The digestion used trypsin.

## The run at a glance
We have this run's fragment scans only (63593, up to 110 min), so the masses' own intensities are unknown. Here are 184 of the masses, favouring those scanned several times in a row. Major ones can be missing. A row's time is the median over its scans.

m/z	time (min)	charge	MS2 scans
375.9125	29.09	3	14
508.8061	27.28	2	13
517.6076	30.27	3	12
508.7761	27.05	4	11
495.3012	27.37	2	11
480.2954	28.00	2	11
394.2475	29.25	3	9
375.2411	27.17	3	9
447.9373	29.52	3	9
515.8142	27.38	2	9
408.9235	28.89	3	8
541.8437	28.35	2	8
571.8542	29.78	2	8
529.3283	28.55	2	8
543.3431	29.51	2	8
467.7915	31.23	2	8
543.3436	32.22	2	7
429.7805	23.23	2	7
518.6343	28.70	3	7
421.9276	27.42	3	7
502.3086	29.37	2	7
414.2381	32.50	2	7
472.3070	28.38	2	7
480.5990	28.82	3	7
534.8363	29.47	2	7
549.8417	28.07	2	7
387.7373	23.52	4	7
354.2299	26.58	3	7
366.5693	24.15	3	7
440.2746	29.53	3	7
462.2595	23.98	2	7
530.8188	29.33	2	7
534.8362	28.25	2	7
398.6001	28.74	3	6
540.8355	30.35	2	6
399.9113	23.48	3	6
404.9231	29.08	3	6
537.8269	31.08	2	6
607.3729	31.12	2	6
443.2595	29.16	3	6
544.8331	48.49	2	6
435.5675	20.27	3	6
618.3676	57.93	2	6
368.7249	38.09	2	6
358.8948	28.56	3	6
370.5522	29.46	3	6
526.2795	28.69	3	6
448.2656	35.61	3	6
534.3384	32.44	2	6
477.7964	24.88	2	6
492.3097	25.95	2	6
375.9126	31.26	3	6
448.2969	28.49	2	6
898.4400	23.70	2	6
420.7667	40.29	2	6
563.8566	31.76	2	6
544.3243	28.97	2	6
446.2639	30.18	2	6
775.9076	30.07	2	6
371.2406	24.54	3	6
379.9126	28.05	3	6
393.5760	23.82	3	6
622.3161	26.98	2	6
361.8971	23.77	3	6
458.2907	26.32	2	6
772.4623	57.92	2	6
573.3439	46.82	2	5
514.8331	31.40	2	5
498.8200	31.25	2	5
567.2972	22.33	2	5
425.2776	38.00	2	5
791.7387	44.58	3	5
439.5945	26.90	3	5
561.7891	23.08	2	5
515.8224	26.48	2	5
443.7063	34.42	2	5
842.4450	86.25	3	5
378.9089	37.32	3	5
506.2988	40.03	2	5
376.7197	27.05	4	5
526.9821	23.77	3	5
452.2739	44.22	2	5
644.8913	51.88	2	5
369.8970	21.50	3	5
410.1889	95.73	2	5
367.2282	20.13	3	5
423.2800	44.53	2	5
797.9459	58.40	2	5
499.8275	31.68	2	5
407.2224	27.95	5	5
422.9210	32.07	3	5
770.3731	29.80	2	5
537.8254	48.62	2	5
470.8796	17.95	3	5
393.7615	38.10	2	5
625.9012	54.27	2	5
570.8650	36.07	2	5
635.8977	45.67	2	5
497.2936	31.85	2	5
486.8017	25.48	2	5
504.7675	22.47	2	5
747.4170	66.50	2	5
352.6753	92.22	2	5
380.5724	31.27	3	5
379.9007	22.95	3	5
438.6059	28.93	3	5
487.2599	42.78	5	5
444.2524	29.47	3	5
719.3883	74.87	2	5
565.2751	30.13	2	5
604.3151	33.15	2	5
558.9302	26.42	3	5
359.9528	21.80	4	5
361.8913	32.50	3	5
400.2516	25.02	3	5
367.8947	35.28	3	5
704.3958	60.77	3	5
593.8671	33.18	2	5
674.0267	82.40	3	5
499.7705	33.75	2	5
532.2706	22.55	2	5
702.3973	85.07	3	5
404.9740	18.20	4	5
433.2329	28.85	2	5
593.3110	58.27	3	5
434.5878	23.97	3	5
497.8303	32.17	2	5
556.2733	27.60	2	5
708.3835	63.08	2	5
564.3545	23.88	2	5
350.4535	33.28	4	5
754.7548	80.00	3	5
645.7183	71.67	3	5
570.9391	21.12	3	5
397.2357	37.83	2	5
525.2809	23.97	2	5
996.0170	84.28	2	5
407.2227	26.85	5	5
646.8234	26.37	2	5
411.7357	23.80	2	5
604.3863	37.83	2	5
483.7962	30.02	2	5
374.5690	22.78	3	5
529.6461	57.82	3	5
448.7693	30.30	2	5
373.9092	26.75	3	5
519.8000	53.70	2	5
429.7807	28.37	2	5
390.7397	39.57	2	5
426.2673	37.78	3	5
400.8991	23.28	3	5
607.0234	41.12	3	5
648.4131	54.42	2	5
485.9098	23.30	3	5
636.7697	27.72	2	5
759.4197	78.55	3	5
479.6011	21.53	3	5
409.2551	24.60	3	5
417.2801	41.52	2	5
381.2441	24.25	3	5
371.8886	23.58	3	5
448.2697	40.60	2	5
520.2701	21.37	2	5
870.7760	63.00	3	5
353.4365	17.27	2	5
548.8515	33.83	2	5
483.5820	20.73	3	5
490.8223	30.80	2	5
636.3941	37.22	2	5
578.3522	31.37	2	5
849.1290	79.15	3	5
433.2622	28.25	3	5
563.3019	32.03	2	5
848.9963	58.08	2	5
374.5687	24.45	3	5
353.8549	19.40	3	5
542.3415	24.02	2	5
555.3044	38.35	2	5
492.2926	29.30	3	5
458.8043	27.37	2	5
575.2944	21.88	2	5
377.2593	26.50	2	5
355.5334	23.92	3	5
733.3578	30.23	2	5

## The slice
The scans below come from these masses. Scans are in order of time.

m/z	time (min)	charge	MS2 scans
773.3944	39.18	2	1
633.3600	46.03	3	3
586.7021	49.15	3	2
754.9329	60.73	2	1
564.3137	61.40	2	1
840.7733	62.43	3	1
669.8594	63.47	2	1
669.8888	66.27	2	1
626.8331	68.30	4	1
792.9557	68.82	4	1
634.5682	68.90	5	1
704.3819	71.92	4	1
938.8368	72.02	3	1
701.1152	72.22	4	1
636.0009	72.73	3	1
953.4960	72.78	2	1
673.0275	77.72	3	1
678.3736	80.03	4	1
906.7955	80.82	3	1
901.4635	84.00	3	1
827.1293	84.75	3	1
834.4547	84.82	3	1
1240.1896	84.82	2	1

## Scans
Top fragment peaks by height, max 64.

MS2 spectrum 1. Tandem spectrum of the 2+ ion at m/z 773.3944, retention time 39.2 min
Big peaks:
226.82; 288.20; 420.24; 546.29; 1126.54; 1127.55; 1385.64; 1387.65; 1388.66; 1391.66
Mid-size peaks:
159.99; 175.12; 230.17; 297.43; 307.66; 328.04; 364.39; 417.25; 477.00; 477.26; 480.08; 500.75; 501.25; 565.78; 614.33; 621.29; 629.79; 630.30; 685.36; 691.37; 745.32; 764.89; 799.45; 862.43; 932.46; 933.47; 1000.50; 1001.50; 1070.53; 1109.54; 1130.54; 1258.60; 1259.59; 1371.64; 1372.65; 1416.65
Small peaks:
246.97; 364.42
Peak annotations: 175.12 y1, 288.20 y2, 417.25 y3, 420.24 b1, 477.26 b2, 500.75 b7 2+, 546.29 y4, 614.33 b3, 629.79 b9 2+, 630.30 b9 2+ isotope, 685.36 b4, 764.89 prec-NH3 2+, 932.46 y8, 1000.50 b7, 1109.54 y10-NH3, 1126.54 y10, 1258.60 b9
Call: [+304.2071]-DGHALSDEEIR (confidence 0.99)

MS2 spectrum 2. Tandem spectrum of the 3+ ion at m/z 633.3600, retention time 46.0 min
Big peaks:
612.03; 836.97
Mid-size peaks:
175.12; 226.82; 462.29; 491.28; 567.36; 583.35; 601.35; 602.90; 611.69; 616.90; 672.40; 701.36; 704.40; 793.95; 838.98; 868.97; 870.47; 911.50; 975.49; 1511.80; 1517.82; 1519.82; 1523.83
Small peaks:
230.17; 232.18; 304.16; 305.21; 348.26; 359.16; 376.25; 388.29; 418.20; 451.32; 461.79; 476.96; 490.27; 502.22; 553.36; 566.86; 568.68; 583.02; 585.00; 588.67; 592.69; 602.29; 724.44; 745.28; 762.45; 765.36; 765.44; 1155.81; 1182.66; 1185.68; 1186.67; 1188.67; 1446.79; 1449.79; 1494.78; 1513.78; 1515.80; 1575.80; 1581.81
Peak annotations: 175.12 y1, 304.16 y2, 305.21 cleaved tag, 348.26 a1, 376.25 b1, 462.29 b3 2+, 491.28 b2, 567.36 b5 2+, 602.29 y6-CH4SO, 612.03 prec-CH4SO 3+, 616.90 b6 2+, 672.40 y10-CH4SO 2+, 701.36 y7-CH4SO, 704.40 y10 2+, 724.44 b9 2+, 765.36 y7, 911.50 y9-CH4SO, 975.49 y9
Call: [+304.2071]-ADK[+304.2071]PLVGTGM[+15.9949]ER (confidence 0.90)

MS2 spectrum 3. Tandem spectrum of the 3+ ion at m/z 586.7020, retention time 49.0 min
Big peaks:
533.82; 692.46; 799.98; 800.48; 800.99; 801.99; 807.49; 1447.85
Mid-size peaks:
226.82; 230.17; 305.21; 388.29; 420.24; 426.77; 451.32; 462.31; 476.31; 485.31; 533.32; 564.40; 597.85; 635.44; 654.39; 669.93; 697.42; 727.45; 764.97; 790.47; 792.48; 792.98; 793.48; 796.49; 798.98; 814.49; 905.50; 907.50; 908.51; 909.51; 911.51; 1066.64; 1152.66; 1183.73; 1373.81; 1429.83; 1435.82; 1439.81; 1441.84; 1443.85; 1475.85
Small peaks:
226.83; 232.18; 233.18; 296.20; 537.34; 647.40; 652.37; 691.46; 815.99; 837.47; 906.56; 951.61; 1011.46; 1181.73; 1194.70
Peak annotations: 305.21 cleaved tag, 420.24 b1, 426.77 b2 2+, 451.32 y1, 476.31 b3 2+, 533.82 b4 2+, 564.40 y2, 597.85 b6 2+, 635.44 y3, 647.40 int. K[+304.2071]VN[+0.9840], 654.39 b7 2+, 669.93 y7 2+, 692.46 y4, 807.49 y5, 906.56 y6, 951.61 b3, 1066.64 b4, 1194.70 b6
Call: [+304.2071]-DK[+304.2071]VN[+0.9840]GALK[+304.2071] (confidence 0.99)

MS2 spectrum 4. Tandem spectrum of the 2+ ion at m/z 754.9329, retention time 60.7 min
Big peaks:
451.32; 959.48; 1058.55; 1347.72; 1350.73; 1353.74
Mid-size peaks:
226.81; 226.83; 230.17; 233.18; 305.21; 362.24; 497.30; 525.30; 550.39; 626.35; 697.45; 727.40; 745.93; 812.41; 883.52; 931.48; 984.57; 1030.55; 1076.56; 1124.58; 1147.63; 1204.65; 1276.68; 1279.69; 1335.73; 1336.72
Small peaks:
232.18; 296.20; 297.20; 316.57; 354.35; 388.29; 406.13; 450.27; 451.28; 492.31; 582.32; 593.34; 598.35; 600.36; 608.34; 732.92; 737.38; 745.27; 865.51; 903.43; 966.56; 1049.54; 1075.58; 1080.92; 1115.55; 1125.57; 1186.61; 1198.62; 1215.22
Peak annotations: 305.21 cleaved tag, 362.24 b1, 451.32 y1, 497.30 a2, 525.30 b2, 550.39 y2, 598.35 a3, 608.34 b3-H2O, 626.35 b3, 697.45 y3, 737.38 b4-H2O, 745.93 prec-H2O 2+, 812.41 b5, 865.51 y5-H2O, 883.52 y5, 931.48 a6, 959.48 b6, 966.56 y6-H2O, 984.57 y6, 1030.55 a7, 1058.55 b7, 1147.63 y7
Call: [+304.2071]-GYTEGFVK[+304.2071] (confidence 0.99)

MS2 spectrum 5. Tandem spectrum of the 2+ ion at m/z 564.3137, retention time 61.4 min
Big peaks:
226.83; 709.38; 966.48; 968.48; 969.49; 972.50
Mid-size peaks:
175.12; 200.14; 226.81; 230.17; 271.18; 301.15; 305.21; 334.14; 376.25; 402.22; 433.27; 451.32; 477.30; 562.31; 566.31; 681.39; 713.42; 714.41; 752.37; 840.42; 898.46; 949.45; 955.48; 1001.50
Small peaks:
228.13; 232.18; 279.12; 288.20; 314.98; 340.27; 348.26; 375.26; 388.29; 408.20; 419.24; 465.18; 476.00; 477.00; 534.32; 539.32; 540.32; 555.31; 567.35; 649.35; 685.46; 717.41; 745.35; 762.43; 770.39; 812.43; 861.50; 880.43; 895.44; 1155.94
Peak annotations: 175.12 y1, 271.18 y2-NH3, 288.20 y2, 305.21 cleaved tag, 334.14 int. GEF, 348.26 a1, 376.25 b1, 402.22 y3-NH3, 419.24 y3, 433.27 b2, 465.18 int. GEFM, 534.32 a3, 555.31 prec-H2O 2+, 562.31 b3, 566.31 y4, 681.39 a4, 709.38 b4, 752.37 y6, 812.43 a5, 840.42 b5
Call: [+304.2071]-AGEFMIR (confidence 0.99)

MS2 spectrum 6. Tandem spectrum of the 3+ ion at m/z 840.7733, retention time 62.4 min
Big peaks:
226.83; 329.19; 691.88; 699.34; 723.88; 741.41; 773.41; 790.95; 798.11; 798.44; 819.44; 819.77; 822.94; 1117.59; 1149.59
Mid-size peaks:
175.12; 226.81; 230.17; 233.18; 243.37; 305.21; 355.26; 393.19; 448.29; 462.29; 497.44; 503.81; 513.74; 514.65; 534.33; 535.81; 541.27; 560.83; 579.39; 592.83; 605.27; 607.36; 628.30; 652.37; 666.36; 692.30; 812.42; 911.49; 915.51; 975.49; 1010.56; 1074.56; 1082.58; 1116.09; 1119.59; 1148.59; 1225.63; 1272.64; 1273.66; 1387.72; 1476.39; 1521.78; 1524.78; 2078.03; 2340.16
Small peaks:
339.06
Peak annotations: 175.12 y1, 305.21 cleaved tag, 329.19 y3-CH4SO, 393.19 y3, 462.29 b3 2+, 535.81 b4 2+, 541.27 y5-CH4SO, 592.83 b5 2+, 605.27 y5, 628.30 y6-CH4SO, 666.36 b6 2+, 692.30 y6, 699.34 y7-CH4SO, 723.88 b7 2+, 773.41 b8 2+, 812.42 y8-CH4SO, 819.44 prec-CH4SO 3+, 819.77 prec-CH4SO 3+ isotope, 822.94 b9 2+, 911.49 y9-CH4SO, 975.49 y9, 1010.56 y10-CH4SO, 1074.56 y10
Call: [+304.2071]-K[+304.2071]GEM[+15.9949]NFDVVIASPDAM[+15.9949]R (confidence 0.99)

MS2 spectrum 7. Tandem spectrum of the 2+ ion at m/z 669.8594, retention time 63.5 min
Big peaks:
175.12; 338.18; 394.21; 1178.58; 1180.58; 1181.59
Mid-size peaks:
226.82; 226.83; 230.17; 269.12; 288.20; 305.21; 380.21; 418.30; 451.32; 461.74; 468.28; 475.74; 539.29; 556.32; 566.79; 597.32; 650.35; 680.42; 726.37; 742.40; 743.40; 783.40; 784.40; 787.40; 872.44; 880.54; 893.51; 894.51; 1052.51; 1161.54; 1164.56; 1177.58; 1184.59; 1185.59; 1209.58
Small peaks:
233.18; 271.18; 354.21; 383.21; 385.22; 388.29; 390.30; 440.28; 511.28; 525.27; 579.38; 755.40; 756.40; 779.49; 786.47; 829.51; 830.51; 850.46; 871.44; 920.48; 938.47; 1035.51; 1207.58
Peak annotations: 175.12 y1, 271.18 y2-NH3, 288.20 y2, 305.21 cleaved tag, 385.22 y3-NH3, 440.28 a1, 468.28 b1, 539.29 y5-NH3, 556.32 y5, 597.32 b2, 742.40 y6, 755.40 a3, 783.40 b3, 871.44 y7
Call: [+304.2071]-YEWPGNIR (confidence 0.99)

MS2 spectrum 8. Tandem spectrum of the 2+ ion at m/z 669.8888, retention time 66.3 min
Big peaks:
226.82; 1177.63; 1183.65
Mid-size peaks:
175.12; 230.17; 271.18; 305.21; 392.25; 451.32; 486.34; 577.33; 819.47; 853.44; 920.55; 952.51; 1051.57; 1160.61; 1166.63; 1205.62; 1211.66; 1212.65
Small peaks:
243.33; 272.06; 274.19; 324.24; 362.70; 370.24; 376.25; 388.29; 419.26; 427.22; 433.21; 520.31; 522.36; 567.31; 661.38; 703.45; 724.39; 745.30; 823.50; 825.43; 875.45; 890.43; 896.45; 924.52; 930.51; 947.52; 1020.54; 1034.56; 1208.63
Peak annotations: 175.12 y1, 271.18 y2-NH3, 305.21 cleaved tag, 370.24 y3-NH3, 392.25 b1, 433.21 int. GFEV, 486.34 y4, 520.31 b2, 577.33 b3, 661.38 prec-NH3 2+, 724.39 b4, 819.47 y7, 853.44 b5, 930.51 y8-NH3, 947.52 y8, 952.51 b6, 1051.57 b7
Call: [+304.2071]-SQGFEVVLR (confidence 0.99)

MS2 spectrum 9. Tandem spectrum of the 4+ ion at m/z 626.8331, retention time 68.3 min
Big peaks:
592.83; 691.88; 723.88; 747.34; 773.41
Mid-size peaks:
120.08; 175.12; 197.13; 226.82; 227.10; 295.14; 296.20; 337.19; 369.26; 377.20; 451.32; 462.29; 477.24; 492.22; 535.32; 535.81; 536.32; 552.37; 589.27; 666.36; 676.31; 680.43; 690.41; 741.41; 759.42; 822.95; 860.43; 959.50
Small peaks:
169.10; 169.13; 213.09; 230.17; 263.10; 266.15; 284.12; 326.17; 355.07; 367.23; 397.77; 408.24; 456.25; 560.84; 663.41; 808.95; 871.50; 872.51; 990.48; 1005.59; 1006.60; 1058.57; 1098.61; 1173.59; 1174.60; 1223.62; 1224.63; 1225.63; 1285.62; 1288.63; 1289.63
Relative to scan 6, this peptide measures about 15.99 Da lighter. Shared peaks include that scan's b3 2+, b4 2+, b5 2+, b6 2+, b7 2+, b8 2+, b9 2+ and y1. Moved by the same mass: scan 6's y3 to 377.20, y5 to 589.27, y6 to 676.31, y9 to 959.50, y10 to 1058.57.
Peak annotations: 120.08 imm. F, 175.12 y1, 213.09 int. PD, 263.10 int. FD, 284.12 int. PDA, 295.14 y5 2+, 369.26 b1 2+, 377.20 y3, 397.77 b2 2+, 462.29 b3 2+, 492.22 y4, 535.81 b4 2+, 589.27 y5, 592.83 b5 2+, 666.36 b6 2+, 676.31 y6, 723.88 b7 2+, 747.34 y7, 773.41 b8 2+, 822.95 b9 2+, 860.43 y8, 959.50 y9, 1058.57 y10, 1173.59 y11, 1174.60 y11 isotope
Call: [+304.2071]-K[+304.2071]GEM[+15.9949]NFDVVIASPDAMR (confidence 0.99)

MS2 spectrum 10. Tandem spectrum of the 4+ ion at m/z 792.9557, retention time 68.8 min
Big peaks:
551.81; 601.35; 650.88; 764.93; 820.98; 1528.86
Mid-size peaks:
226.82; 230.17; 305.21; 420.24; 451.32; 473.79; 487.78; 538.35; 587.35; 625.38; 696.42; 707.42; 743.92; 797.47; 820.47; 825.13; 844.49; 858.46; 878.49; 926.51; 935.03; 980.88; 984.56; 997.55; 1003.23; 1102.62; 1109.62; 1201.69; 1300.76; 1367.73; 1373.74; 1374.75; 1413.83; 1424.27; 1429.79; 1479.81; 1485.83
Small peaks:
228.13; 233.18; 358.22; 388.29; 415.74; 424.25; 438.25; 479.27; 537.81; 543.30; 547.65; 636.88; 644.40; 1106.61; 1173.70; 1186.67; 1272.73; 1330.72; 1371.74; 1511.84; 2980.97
Peak annotations: 228.13 int. VQ, 305.21 cleaved tag, 420.24 b1, 438.25 b5 2+, 451.32 y1, 479.27 b6-NH3 2+, 487.78 b6 2+, 538.35 y2, 543.30 b7-NH3 2+, 547.65 y10 3+, 551.81 b7 2+, 601.35 b8 2+, 625.38 y3, 644.40 int. PNK[+304.2071], 650.88 b9 2+, 696.42 y4, 707.42 b10 2+, 764.93 b11 2+, 797.47 y5, 820.98 y10 2+, 825.13 b17 3+, 844.49 int. PNK[+304.2071]AE, 858.46 b5-NH3, 878.49 y11 2+, 926.51 y6, 935.03 y12 2+, 984.56 y13 2+, 997.55 y7, 1102.62 b7, 1173.70 a8, 1186.67 b16 2+, 1201.69 b8, 1300.76 b9, 1413.83 b10, 1511.84 b11-NH3, 1528.86 b11
Call: [+304.2071]-DREGIVQVVLDPNK[+304.2071]AETASSK[+304.2071] (confidence 0.99)

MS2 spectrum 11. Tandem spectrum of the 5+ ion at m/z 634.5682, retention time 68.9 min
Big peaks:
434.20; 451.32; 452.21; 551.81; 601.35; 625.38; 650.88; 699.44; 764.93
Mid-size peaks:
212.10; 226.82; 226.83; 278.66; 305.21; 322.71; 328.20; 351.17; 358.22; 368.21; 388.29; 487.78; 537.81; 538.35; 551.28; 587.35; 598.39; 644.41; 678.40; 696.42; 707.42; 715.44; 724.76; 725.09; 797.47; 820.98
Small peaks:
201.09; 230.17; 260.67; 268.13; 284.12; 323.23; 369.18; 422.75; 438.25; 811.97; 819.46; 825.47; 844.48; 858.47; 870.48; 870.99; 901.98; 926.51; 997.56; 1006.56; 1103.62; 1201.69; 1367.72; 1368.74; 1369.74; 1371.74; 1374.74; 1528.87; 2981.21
Same neutral mass as scan 10, in a different charge state and at about the same time. Recurring here: that scan's y1, y2, y3, y4, y5, y6, y7 and y10 2+.
Peak annotations: 201.09 int. AE, 212.10 int. PN, 260.67 y2-H2O 2+, 305.21 cleaved tag, 438.25 b5 2+, 451.32 y1, 487.78 b6 2+, 538.35 y2, 551.81 b7 2+, 601.35 b8 2+, 625.38 y3, 644.41 int. PNK[+304.2071], 650.88 b9 2+, 678.40 y4-H2O, 696.42 y4, 707.42 b10 2+, 724.76 b14 3+, 725.09 b14 3+ isotope, 764.93 b11 2+, 797.47 y5, 811.97 y10-H2O 2+, 820.98 y10 2+, 844.48 int. PNK[+304.2071]AE, 858.47 b5-NH3, 870.48 b13 2+, 870.99 b13 2+ isotope, 926.51 y6, 997.56 y7, 1201.69 b8, 1528.87 b11
Call: [+304.2071]-DREGIVQVVLDPNK[+304.2071]AETASSK[+304.2071] (confidence 0.99)

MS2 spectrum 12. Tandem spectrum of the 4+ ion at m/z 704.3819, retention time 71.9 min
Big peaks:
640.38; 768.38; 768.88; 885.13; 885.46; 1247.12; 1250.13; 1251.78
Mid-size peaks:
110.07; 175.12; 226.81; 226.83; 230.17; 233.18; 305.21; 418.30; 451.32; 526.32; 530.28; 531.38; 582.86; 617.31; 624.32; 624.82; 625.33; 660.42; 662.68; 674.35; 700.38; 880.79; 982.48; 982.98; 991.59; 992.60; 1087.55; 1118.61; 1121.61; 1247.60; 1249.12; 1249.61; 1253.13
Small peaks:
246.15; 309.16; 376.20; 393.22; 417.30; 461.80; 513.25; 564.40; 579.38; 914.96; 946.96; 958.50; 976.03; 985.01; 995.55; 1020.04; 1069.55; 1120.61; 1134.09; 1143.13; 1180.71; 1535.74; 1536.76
Peak annotations: 110.07 imm. H, 175.12 y1, 246.15 y2, 305.21 cleaved tag, 309.16 y5 2+, 376.20 y3-NH3, 393.22 y3, 461.80 b3 2+, 513.25 y4-NH3, 526.32 b4 2+, 530.28 y4, 582.86 b5 2+, 617.31 y5, 640.38 b6 2+, 662.68 b11 3+, 700.38 b12 3+, 768.38 y12 2+, 768.88 y12 2+ isotope, 880.79 b17 3+, 946.96 y15 2+, 958.50 y8, 982.48 y16 2+, 982.98 y16 2+ isotope, 985.01 b11-NH3 2+, 1069.55 y9-H2O, 1087.55 y9, 1143.13 b14 2+, 1535.74 y12, 1536.76 y12 isotope
Call: [+304.2071]-NK[+304.2071]AELDEYREELVSHFAR (confidence 0.99)

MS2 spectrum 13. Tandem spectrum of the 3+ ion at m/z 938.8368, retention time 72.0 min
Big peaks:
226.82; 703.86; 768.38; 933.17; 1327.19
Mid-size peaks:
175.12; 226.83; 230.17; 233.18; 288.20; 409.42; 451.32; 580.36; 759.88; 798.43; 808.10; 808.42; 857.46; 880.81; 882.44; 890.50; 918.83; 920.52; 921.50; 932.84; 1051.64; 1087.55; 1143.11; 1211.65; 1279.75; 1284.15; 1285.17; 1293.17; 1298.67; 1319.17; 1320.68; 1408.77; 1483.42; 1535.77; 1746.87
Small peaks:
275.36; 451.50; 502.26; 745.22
The same neutral mass as scan 12, at another charge and at about the same time. Shared peaks include scan 12's b14 2+, y1, y9, y12 and y12 2+.
Peak annotations: 175.12 y1, 703.86 y11 2+, 768.38 y12 2+, 882.44 y14 2+, 932.84 prec-H2O 3+, 933.17 prec-NH3 3+, 1051.64 b4, 1087.55 y9, 1143.11 b14 2+, 1211.65 b15 2+, 1279.75 b6, 1285.17 b16 2+, 1535.77 y12
Call: [+304.2071]-NK[+304.2071]AELDEYREELVSHFAR (confidence 0.90)

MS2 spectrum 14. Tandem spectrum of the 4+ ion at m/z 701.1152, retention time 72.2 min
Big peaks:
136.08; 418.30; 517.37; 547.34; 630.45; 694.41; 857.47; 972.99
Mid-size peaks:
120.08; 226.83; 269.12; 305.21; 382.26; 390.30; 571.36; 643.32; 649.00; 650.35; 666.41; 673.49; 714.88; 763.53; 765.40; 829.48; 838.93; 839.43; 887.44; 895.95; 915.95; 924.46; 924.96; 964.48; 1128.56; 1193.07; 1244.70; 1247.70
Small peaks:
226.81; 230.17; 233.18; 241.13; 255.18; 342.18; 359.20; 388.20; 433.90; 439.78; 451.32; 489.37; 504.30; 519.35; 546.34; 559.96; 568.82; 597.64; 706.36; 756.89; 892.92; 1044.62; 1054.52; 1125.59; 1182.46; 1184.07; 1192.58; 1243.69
Peak annotations: 120.08 imm. F, 136.08 imm. Y, 255.18 y3 3+, 269.12 int. PGN, 305.21 cleaved tag, 382.26 y3 2+, 390.30 a1, 418.30 b1, 433.90 y7 3+, 439.78 y4 2+, 504.30 y5 2+, 519.35 a2, 547.34 b2, 568.82 y6 2+, 597.64 y11 3+, 649.00 y13 3+, 650.35 y7 2+, 666.41 a3, 694.41 b3, 706.36 y8-NH3 2+, 714.88 y8 2+, 756.89 y9-NH3 2+, 763.53 y3, 765.40 y9 2+, 829.48 a4, 838.93 y10 2+, 839.43 y10 2+ isotope, 857.47 b4, 887.44 y11-NH3 2+, 895.95 y11 2+, 915.95 y12-NH3 2+, 924.46 y12 2+, 924.96 y12 2+ isotope, 964.48 y13-NH3 2+, 972.99 y13 2+, 1054.52 y14 2+, 1125.59 b7, 1184.07 y16-NH3 2+, 1192.58 y16 2+
Call: [+304.2071]-IEFYPGNFTEYEEDRK[+304.2071]R (confidence 0.99)

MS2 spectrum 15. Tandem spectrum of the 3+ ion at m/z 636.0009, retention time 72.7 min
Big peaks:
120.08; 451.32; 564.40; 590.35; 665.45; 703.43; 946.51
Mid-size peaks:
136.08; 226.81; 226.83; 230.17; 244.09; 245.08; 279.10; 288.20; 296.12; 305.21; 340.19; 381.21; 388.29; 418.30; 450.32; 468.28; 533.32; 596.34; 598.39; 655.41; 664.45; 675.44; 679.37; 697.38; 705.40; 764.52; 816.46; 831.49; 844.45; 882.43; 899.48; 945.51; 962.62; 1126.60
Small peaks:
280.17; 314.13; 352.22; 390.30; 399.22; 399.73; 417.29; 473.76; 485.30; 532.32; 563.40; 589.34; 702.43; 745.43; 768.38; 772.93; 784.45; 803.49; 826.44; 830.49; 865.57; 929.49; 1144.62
Peak annotations: 120.08 imm. F, 136.08 imm. Y, 305.21 cleaved tag, 451.32 y1, 468.28 b1, 596.34 b2, 598.39 y2, 655.41 y3, 679.37 b3-H2O, 697.38 b3, 784.45 y4, 816.46 a4, 826.44 b4-H2O, 844.45 b4, 899.48 y5
Call: [+304.2071]-YQTFYDEGFK[+304.2071] (confidence 0.99)

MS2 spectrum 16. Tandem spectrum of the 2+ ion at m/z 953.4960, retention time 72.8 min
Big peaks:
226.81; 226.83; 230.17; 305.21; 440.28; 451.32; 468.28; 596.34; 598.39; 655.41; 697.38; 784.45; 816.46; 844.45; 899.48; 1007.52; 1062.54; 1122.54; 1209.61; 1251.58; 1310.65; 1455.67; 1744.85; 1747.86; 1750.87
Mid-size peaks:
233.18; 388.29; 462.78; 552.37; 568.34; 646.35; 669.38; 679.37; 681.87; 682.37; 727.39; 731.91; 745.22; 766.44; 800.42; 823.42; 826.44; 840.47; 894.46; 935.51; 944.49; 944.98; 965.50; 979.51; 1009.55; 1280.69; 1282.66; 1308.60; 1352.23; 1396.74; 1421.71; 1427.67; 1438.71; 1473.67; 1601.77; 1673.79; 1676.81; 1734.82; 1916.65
The same neutral mass as scan 15, at another charge and at about the same time. Recurring here: that scan's b2, b3, b4, y1, y2, y3, y4 and y5.
Peak annotations: 305.21 cleaved tag, 440.28 a1, 451.32 y1, 468.28 b1, 568.34 a2, 596.34 b2, 598.39 y2, 655.41 y3, 679.37 b3-H2O, 697.38 b3, 766.44 y4-H2O, 784.45 y4, 816.46 a4, 826.44 b4-H2O, 844.45 b4, 899.48 y5, 944.49 prec-H2O 2+, 944.98 prec-NH3 2+, 979.51 a5, 1007.52 b5, 1062.54 y6, 1122.54 b6, 1209.61 y7, 1251.58 b7, 1308.60 b8, 1310.65 y8, 1427.67 a9, 1438.71 y9, 1455.67 b9
Call: [+304.2071]-YQTFYDEGFK[+304.2071] (confidence 0.99)

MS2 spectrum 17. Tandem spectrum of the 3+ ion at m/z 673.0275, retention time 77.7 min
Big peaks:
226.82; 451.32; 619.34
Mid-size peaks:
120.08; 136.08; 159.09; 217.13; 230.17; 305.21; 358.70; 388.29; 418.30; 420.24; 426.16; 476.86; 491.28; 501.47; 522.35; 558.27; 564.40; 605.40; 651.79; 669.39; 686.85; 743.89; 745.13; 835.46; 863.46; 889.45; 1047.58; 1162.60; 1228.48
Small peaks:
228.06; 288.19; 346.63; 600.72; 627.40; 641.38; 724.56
Peak annotations: 120.08 imm. F, 159.09 imm. W, 305.21 cleaved tag, 420.24 b1, 451.32 y1, 491.28 b2, 522.35 y2, 605.40 y3-CH4SO, 619.34 b3, 669.39 y3, 835.46 a5, 863.46 b5, 1047.58 b7, 1162.60 b8
Call: [+304.2071]-DAQPFIADWM[+15.9949]AK[+304.2071] (confidence 0.99)

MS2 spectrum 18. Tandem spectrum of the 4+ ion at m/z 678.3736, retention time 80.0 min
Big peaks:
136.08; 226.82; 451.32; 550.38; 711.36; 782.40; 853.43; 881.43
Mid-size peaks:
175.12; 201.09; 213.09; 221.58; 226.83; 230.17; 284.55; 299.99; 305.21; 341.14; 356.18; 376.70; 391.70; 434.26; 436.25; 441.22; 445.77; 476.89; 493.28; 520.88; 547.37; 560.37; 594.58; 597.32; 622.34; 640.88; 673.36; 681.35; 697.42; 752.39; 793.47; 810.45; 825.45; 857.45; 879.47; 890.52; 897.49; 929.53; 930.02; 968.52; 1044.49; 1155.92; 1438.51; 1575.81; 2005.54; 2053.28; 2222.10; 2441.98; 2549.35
Peak annotations: 136.08 imm. Y, 213.09 int. PD, 305.21 cleaved tag, 341.14 int. PDQ, 434.26 b1, 436.25 int. PPLQ, 445.77 y5 2+, 451.32 y1, 493.28 int. PPLQG, 550.38 y2, 597.32 b2, 711.36 b3, 782.40 b4, 793.47 y4, 853.43 b5, 890.52 y5, 929.53 y15 2+
Call: [+304.2071]-EYNAAPPLQGFGISAPDQVK[+304.2071] (confidence 0.90)

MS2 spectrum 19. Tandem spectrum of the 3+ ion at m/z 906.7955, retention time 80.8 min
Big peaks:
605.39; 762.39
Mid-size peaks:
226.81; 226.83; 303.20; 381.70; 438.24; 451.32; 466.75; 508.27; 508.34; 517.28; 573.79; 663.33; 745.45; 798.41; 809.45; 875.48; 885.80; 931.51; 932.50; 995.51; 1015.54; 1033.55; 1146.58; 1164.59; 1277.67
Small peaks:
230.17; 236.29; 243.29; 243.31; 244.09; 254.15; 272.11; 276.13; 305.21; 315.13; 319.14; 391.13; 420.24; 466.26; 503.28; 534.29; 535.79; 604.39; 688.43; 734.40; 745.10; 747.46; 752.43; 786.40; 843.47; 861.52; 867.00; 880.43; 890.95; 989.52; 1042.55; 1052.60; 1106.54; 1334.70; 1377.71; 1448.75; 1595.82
Peak annotations: 244.09 int. NE, 276.13 int. FQ, 303.20 y3 2+, 305.21 cleaved tag, 315.13 int. QGE, 319.14 int. GNF, 391.13 int. GEGM[+15.9949], 420.24 b1, 451.32 y1, 508.34 y2, 534.29 b2, 605.39 y3, 663.33 b3, 688.43 y4-CH4SO, 734.40 a4, 745.45 y5-CH4SO, 752.43 y4, 762.39 b4, 809.45 y5, 875.48 b5, 931.51 y7-CH4SO, 932.50 b6, 995.51 y7, 1015.54 b7-H2O, 1033.55 b7, 1106.54 y8-NH3, 1146.58 b8-H2O, 1164.59 b8, 1277.67 b9, 1334.70 b10, 1377.71 y11-CH4SO, 1448.75 b11, 1595.82 b12
Call: [+304.2071]-DNEVLGTMIGNFQGEGM[+15.9949]PGK[+304.2071] (confidence 0.99)

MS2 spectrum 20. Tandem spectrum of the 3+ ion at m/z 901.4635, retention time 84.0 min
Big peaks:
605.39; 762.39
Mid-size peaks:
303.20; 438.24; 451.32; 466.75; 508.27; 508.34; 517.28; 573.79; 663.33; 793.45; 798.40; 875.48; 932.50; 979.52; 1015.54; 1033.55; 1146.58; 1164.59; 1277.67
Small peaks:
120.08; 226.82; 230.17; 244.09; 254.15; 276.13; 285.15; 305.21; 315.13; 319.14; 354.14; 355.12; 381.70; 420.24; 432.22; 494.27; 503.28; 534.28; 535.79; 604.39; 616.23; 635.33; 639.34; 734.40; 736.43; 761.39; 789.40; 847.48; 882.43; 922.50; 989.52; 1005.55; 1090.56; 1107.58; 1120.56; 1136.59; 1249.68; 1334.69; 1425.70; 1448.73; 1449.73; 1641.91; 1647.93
Against scan 19, the neutral mass is about 16.00 Da lighter. Recurring here: that scan's b8, b9, b10, b11, y1, y2, y3 and y3 2+. Shifted by that mass: scan 19's y4 to 736.43, y5 to 793.45, y7 to 979.52.
Peak annotations: 120.08 imm. F, 244.09 int. NE, 276.13 int. FQ, 285.15 int. IGN, 303.20 y3 2+, 305.21 cleaved tag, 315.13 int. QGE, 319.14 int. GNF, 420.24 b1, 432.22 int. IGNF, 451.32 y1, 508.34 y2, 534.28 b2, 605.39 y3, 635.33 a3, 663.33 b3, 734.40 a4, 736.43 y4, 762.39 b4, 793.45 y5, 847.48 a5, 875.48 b5, 922.50 y6, 932.50 b6, 979.52 y7, 1005.55 a7, 1015.54 b7-H2O, 1033.55 b7, 1090.56 y8-NH3, 1107.58 y8, 1136.59 a8, 1146.58 b8-H2O, 1164.59 b8, 1249.68 a9, 1277.67 b9, 1334.69 b10, 1425.70 y11, 1448.73 b11, 1449.73 b11 isotope
Call: [+304.2071]-DNEVLGTMIGNFQGEGMPGK[+304.2071] (confidence 0.99)

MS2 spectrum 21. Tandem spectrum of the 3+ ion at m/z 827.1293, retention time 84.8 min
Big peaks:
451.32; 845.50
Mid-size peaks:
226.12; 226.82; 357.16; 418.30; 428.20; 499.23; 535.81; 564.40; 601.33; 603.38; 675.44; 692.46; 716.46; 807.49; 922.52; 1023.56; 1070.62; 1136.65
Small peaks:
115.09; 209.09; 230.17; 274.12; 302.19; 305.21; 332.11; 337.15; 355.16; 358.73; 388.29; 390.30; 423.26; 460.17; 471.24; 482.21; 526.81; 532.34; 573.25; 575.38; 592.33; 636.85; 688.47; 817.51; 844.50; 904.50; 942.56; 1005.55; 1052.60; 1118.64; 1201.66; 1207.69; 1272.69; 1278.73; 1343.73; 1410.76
Peak annotations: 226.12 int. PQ, 274.12 int. MAA, 305.21 cleaved tag, 332.11 int. TDD, 337.15 int. EPQ-H2O, 355.16 int. EPQ, 357.16 int. PQM, 390.30 a1, 418.30 b1, 428.20 int. PQMA, 451.32 y1, 460.17 int. TDDQ, 499.23 int. PQMAA, 532.34 b2, 564.40 y2, 575.38 a3, 603.38 b3, 675.44 y3-NH3, 688.47 a4, 692.46 y3, 716.46 b4, 807.49 y4, 817.51 a5, 845.50 b5, 904.50 y5-H2O, 922.52 y5, 942.56 b6, 1005.55 y6-H2O, 1023.56 y6, 1052.60 b7-H2O, 1070.62 b7, 1118.64 y7-H2O, 1136.65 y7, 1201.66 b8, 1207.69 y8, 1272.69 b9, 1278.73 y9, 1343.73 b10
Call: [+304.2071]-INALEPQMAALTDDQLK[+304.2071] (confidence 0.99)

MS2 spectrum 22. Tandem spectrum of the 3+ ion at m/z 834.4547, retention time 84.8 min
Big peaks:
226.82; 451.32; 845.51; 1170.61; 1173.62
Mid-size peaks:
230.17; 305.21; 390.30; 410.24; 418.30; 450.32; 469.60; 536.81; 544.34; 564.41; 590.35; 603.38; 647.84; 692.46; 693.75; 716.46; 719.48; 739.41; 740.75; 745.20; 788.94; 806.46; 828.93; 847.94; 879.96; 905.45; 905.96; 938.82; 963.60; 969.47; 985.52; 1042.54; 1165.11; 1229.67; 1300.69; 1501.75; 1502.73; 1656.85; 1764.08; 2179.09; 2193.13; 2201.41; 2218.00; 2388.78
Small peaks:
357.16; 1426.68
Relative to scan 21, the neutral mass is about 21.98 Da heavier. Shared peaks include scan 21's b1, b3, b4, b5, y1, y2 and y3. Moved by the same mass: that scan's y8 to 1229.67, y9 to 1300.69.
Peak annotations: 305.21 cleaved tag, 357.16 int. PQM, 390.30 a1, 418.30 b1, 451.32 y1, 564.41 y2, 603.38 b3, 692.46 y3, 716.46 b4, 828.93 y12 2+, 845.51 b5, 985.52 y15 2+, 1042.54 y16 2+, 1229.67 y8, 1300.69 y9, 1656.85 y12
Call: [+304.2071]-INALEPQMAALTDDQLK[+304.2071] and a sodium ion in place of a proton (+21.982 Da), position not fixed by the fragments (confidence 0.90)

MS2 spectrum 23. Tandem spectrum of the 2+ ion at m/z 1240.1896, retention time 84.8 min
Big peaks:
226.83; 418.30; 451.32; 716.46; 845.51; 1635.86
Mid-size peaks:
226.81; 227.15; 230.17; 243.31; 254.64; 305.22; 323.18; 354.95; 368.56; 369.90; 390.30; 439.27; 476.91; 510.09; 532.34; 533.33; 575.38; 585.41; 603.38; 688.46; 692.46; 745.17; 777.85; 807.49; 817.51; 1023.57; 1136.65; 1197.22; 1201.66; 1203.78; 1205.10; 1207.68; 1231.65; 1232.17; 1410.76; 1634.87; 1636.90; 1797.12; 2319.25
The same neutral mass as scan 21, in a different charge state and at about the same time. The peaks in common include that scan's b5, b8, y1, y3, y4, y6, y7 and y8.
Peak annotations: 305.22 cleaved tag, 390.30 a1, 418.30 b1, 451.32 y1, 532.34 b2, 575.38 a3, 603.38 b3, 688.46 a4, 692.46 y3, 716.46 b4, 807.49 y4, 817.51 a5, 845.51 b5, 1023.57 y6, 1136.65 y7, 1201.66 b8, 1207.68 y8, 1634.87 y12
Call: [+304.2071]-INALEPQMAALTDDQLK[+304.2071] (confidence 0.99)

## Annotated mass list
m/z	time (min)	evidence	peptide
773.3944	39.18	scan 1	[+304.2071]-DGHALSDEEIR
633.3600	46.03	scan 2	[+304.2071]-ADK[+304.2071]PLVGTGM[+15.9949]ER
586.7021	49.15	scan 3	[+304.2071]-DK[+304.2071]VN[+0.9840]GALK[+304.2071]
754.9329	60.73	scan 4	[+304.2071]-GYTEGFVK[+304.2071]
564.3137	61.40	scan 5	[+304.2071]-AGEFMIR
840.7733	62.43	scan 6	[+304.2071]-K[+304.2071]GEM[+15.9949]NFDVVIASPDAM[+15.9949]R
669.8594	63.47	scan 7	[+304.2071]-YEWPGNIR
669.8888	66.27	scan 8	[+304.2071]-SQGFEVVLR
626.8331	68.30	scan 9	[+304.2071]-K[+304.2071]GEM[+15.9949]NFDVVIASPDAMR
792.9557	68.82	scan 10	[+304.2071]-DREGIVQVVLDPNK[+304.2071]AETASSK[+304.2071]
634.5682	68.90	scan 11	[+304.2071]-DREGIVQVVLDPNK[+304.2071]AETASSK[+304.2071]
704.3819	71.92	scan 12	[+304.2071]-NK[+304.2071]AELDEYREELVSHFAR
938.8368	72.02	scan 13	[+304.2071]-NK[+304.2071]AELDEYREELVSHFAR
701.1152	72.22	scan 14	[+304.2071]-IEFYPGNFTEYEEDRK[+304.2071]R
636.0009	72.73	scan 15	[+304.2071]-YQTFYDEGFK[+304.2071]
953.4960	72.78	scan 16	[+304.2071]-YQTFYDEGFK[+304.2071]
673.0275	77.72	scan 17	[+304.2071]-DAQPFIADWM[+15.9949]AK[+304.2071]
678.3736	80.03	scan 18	[+304.2071]-EYNAAPPLQGFGISAPDQVK[+304.2071]
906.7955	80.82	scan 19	[+304.2071]-DNEVLGTMIGNFQGEGM[+15.9949]PGK[+304.2071]
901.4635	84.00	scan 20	[+304.2071]-DNEVLGTMIGNFQGEGMPGK[+304.2071]
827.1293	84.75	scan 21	[+304.2071]-INALEPQMAALTDDQLK[+304.2071]
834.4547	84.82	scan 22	[+304.2071]-INALEPQMAALTDDQLK[+304.2071] with a sodium ion in place of a proton (+21.982 Da); the site is not settled
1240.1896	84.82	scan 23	[+304.2071]-INALEPQMAALTDDQLK[+304.2071]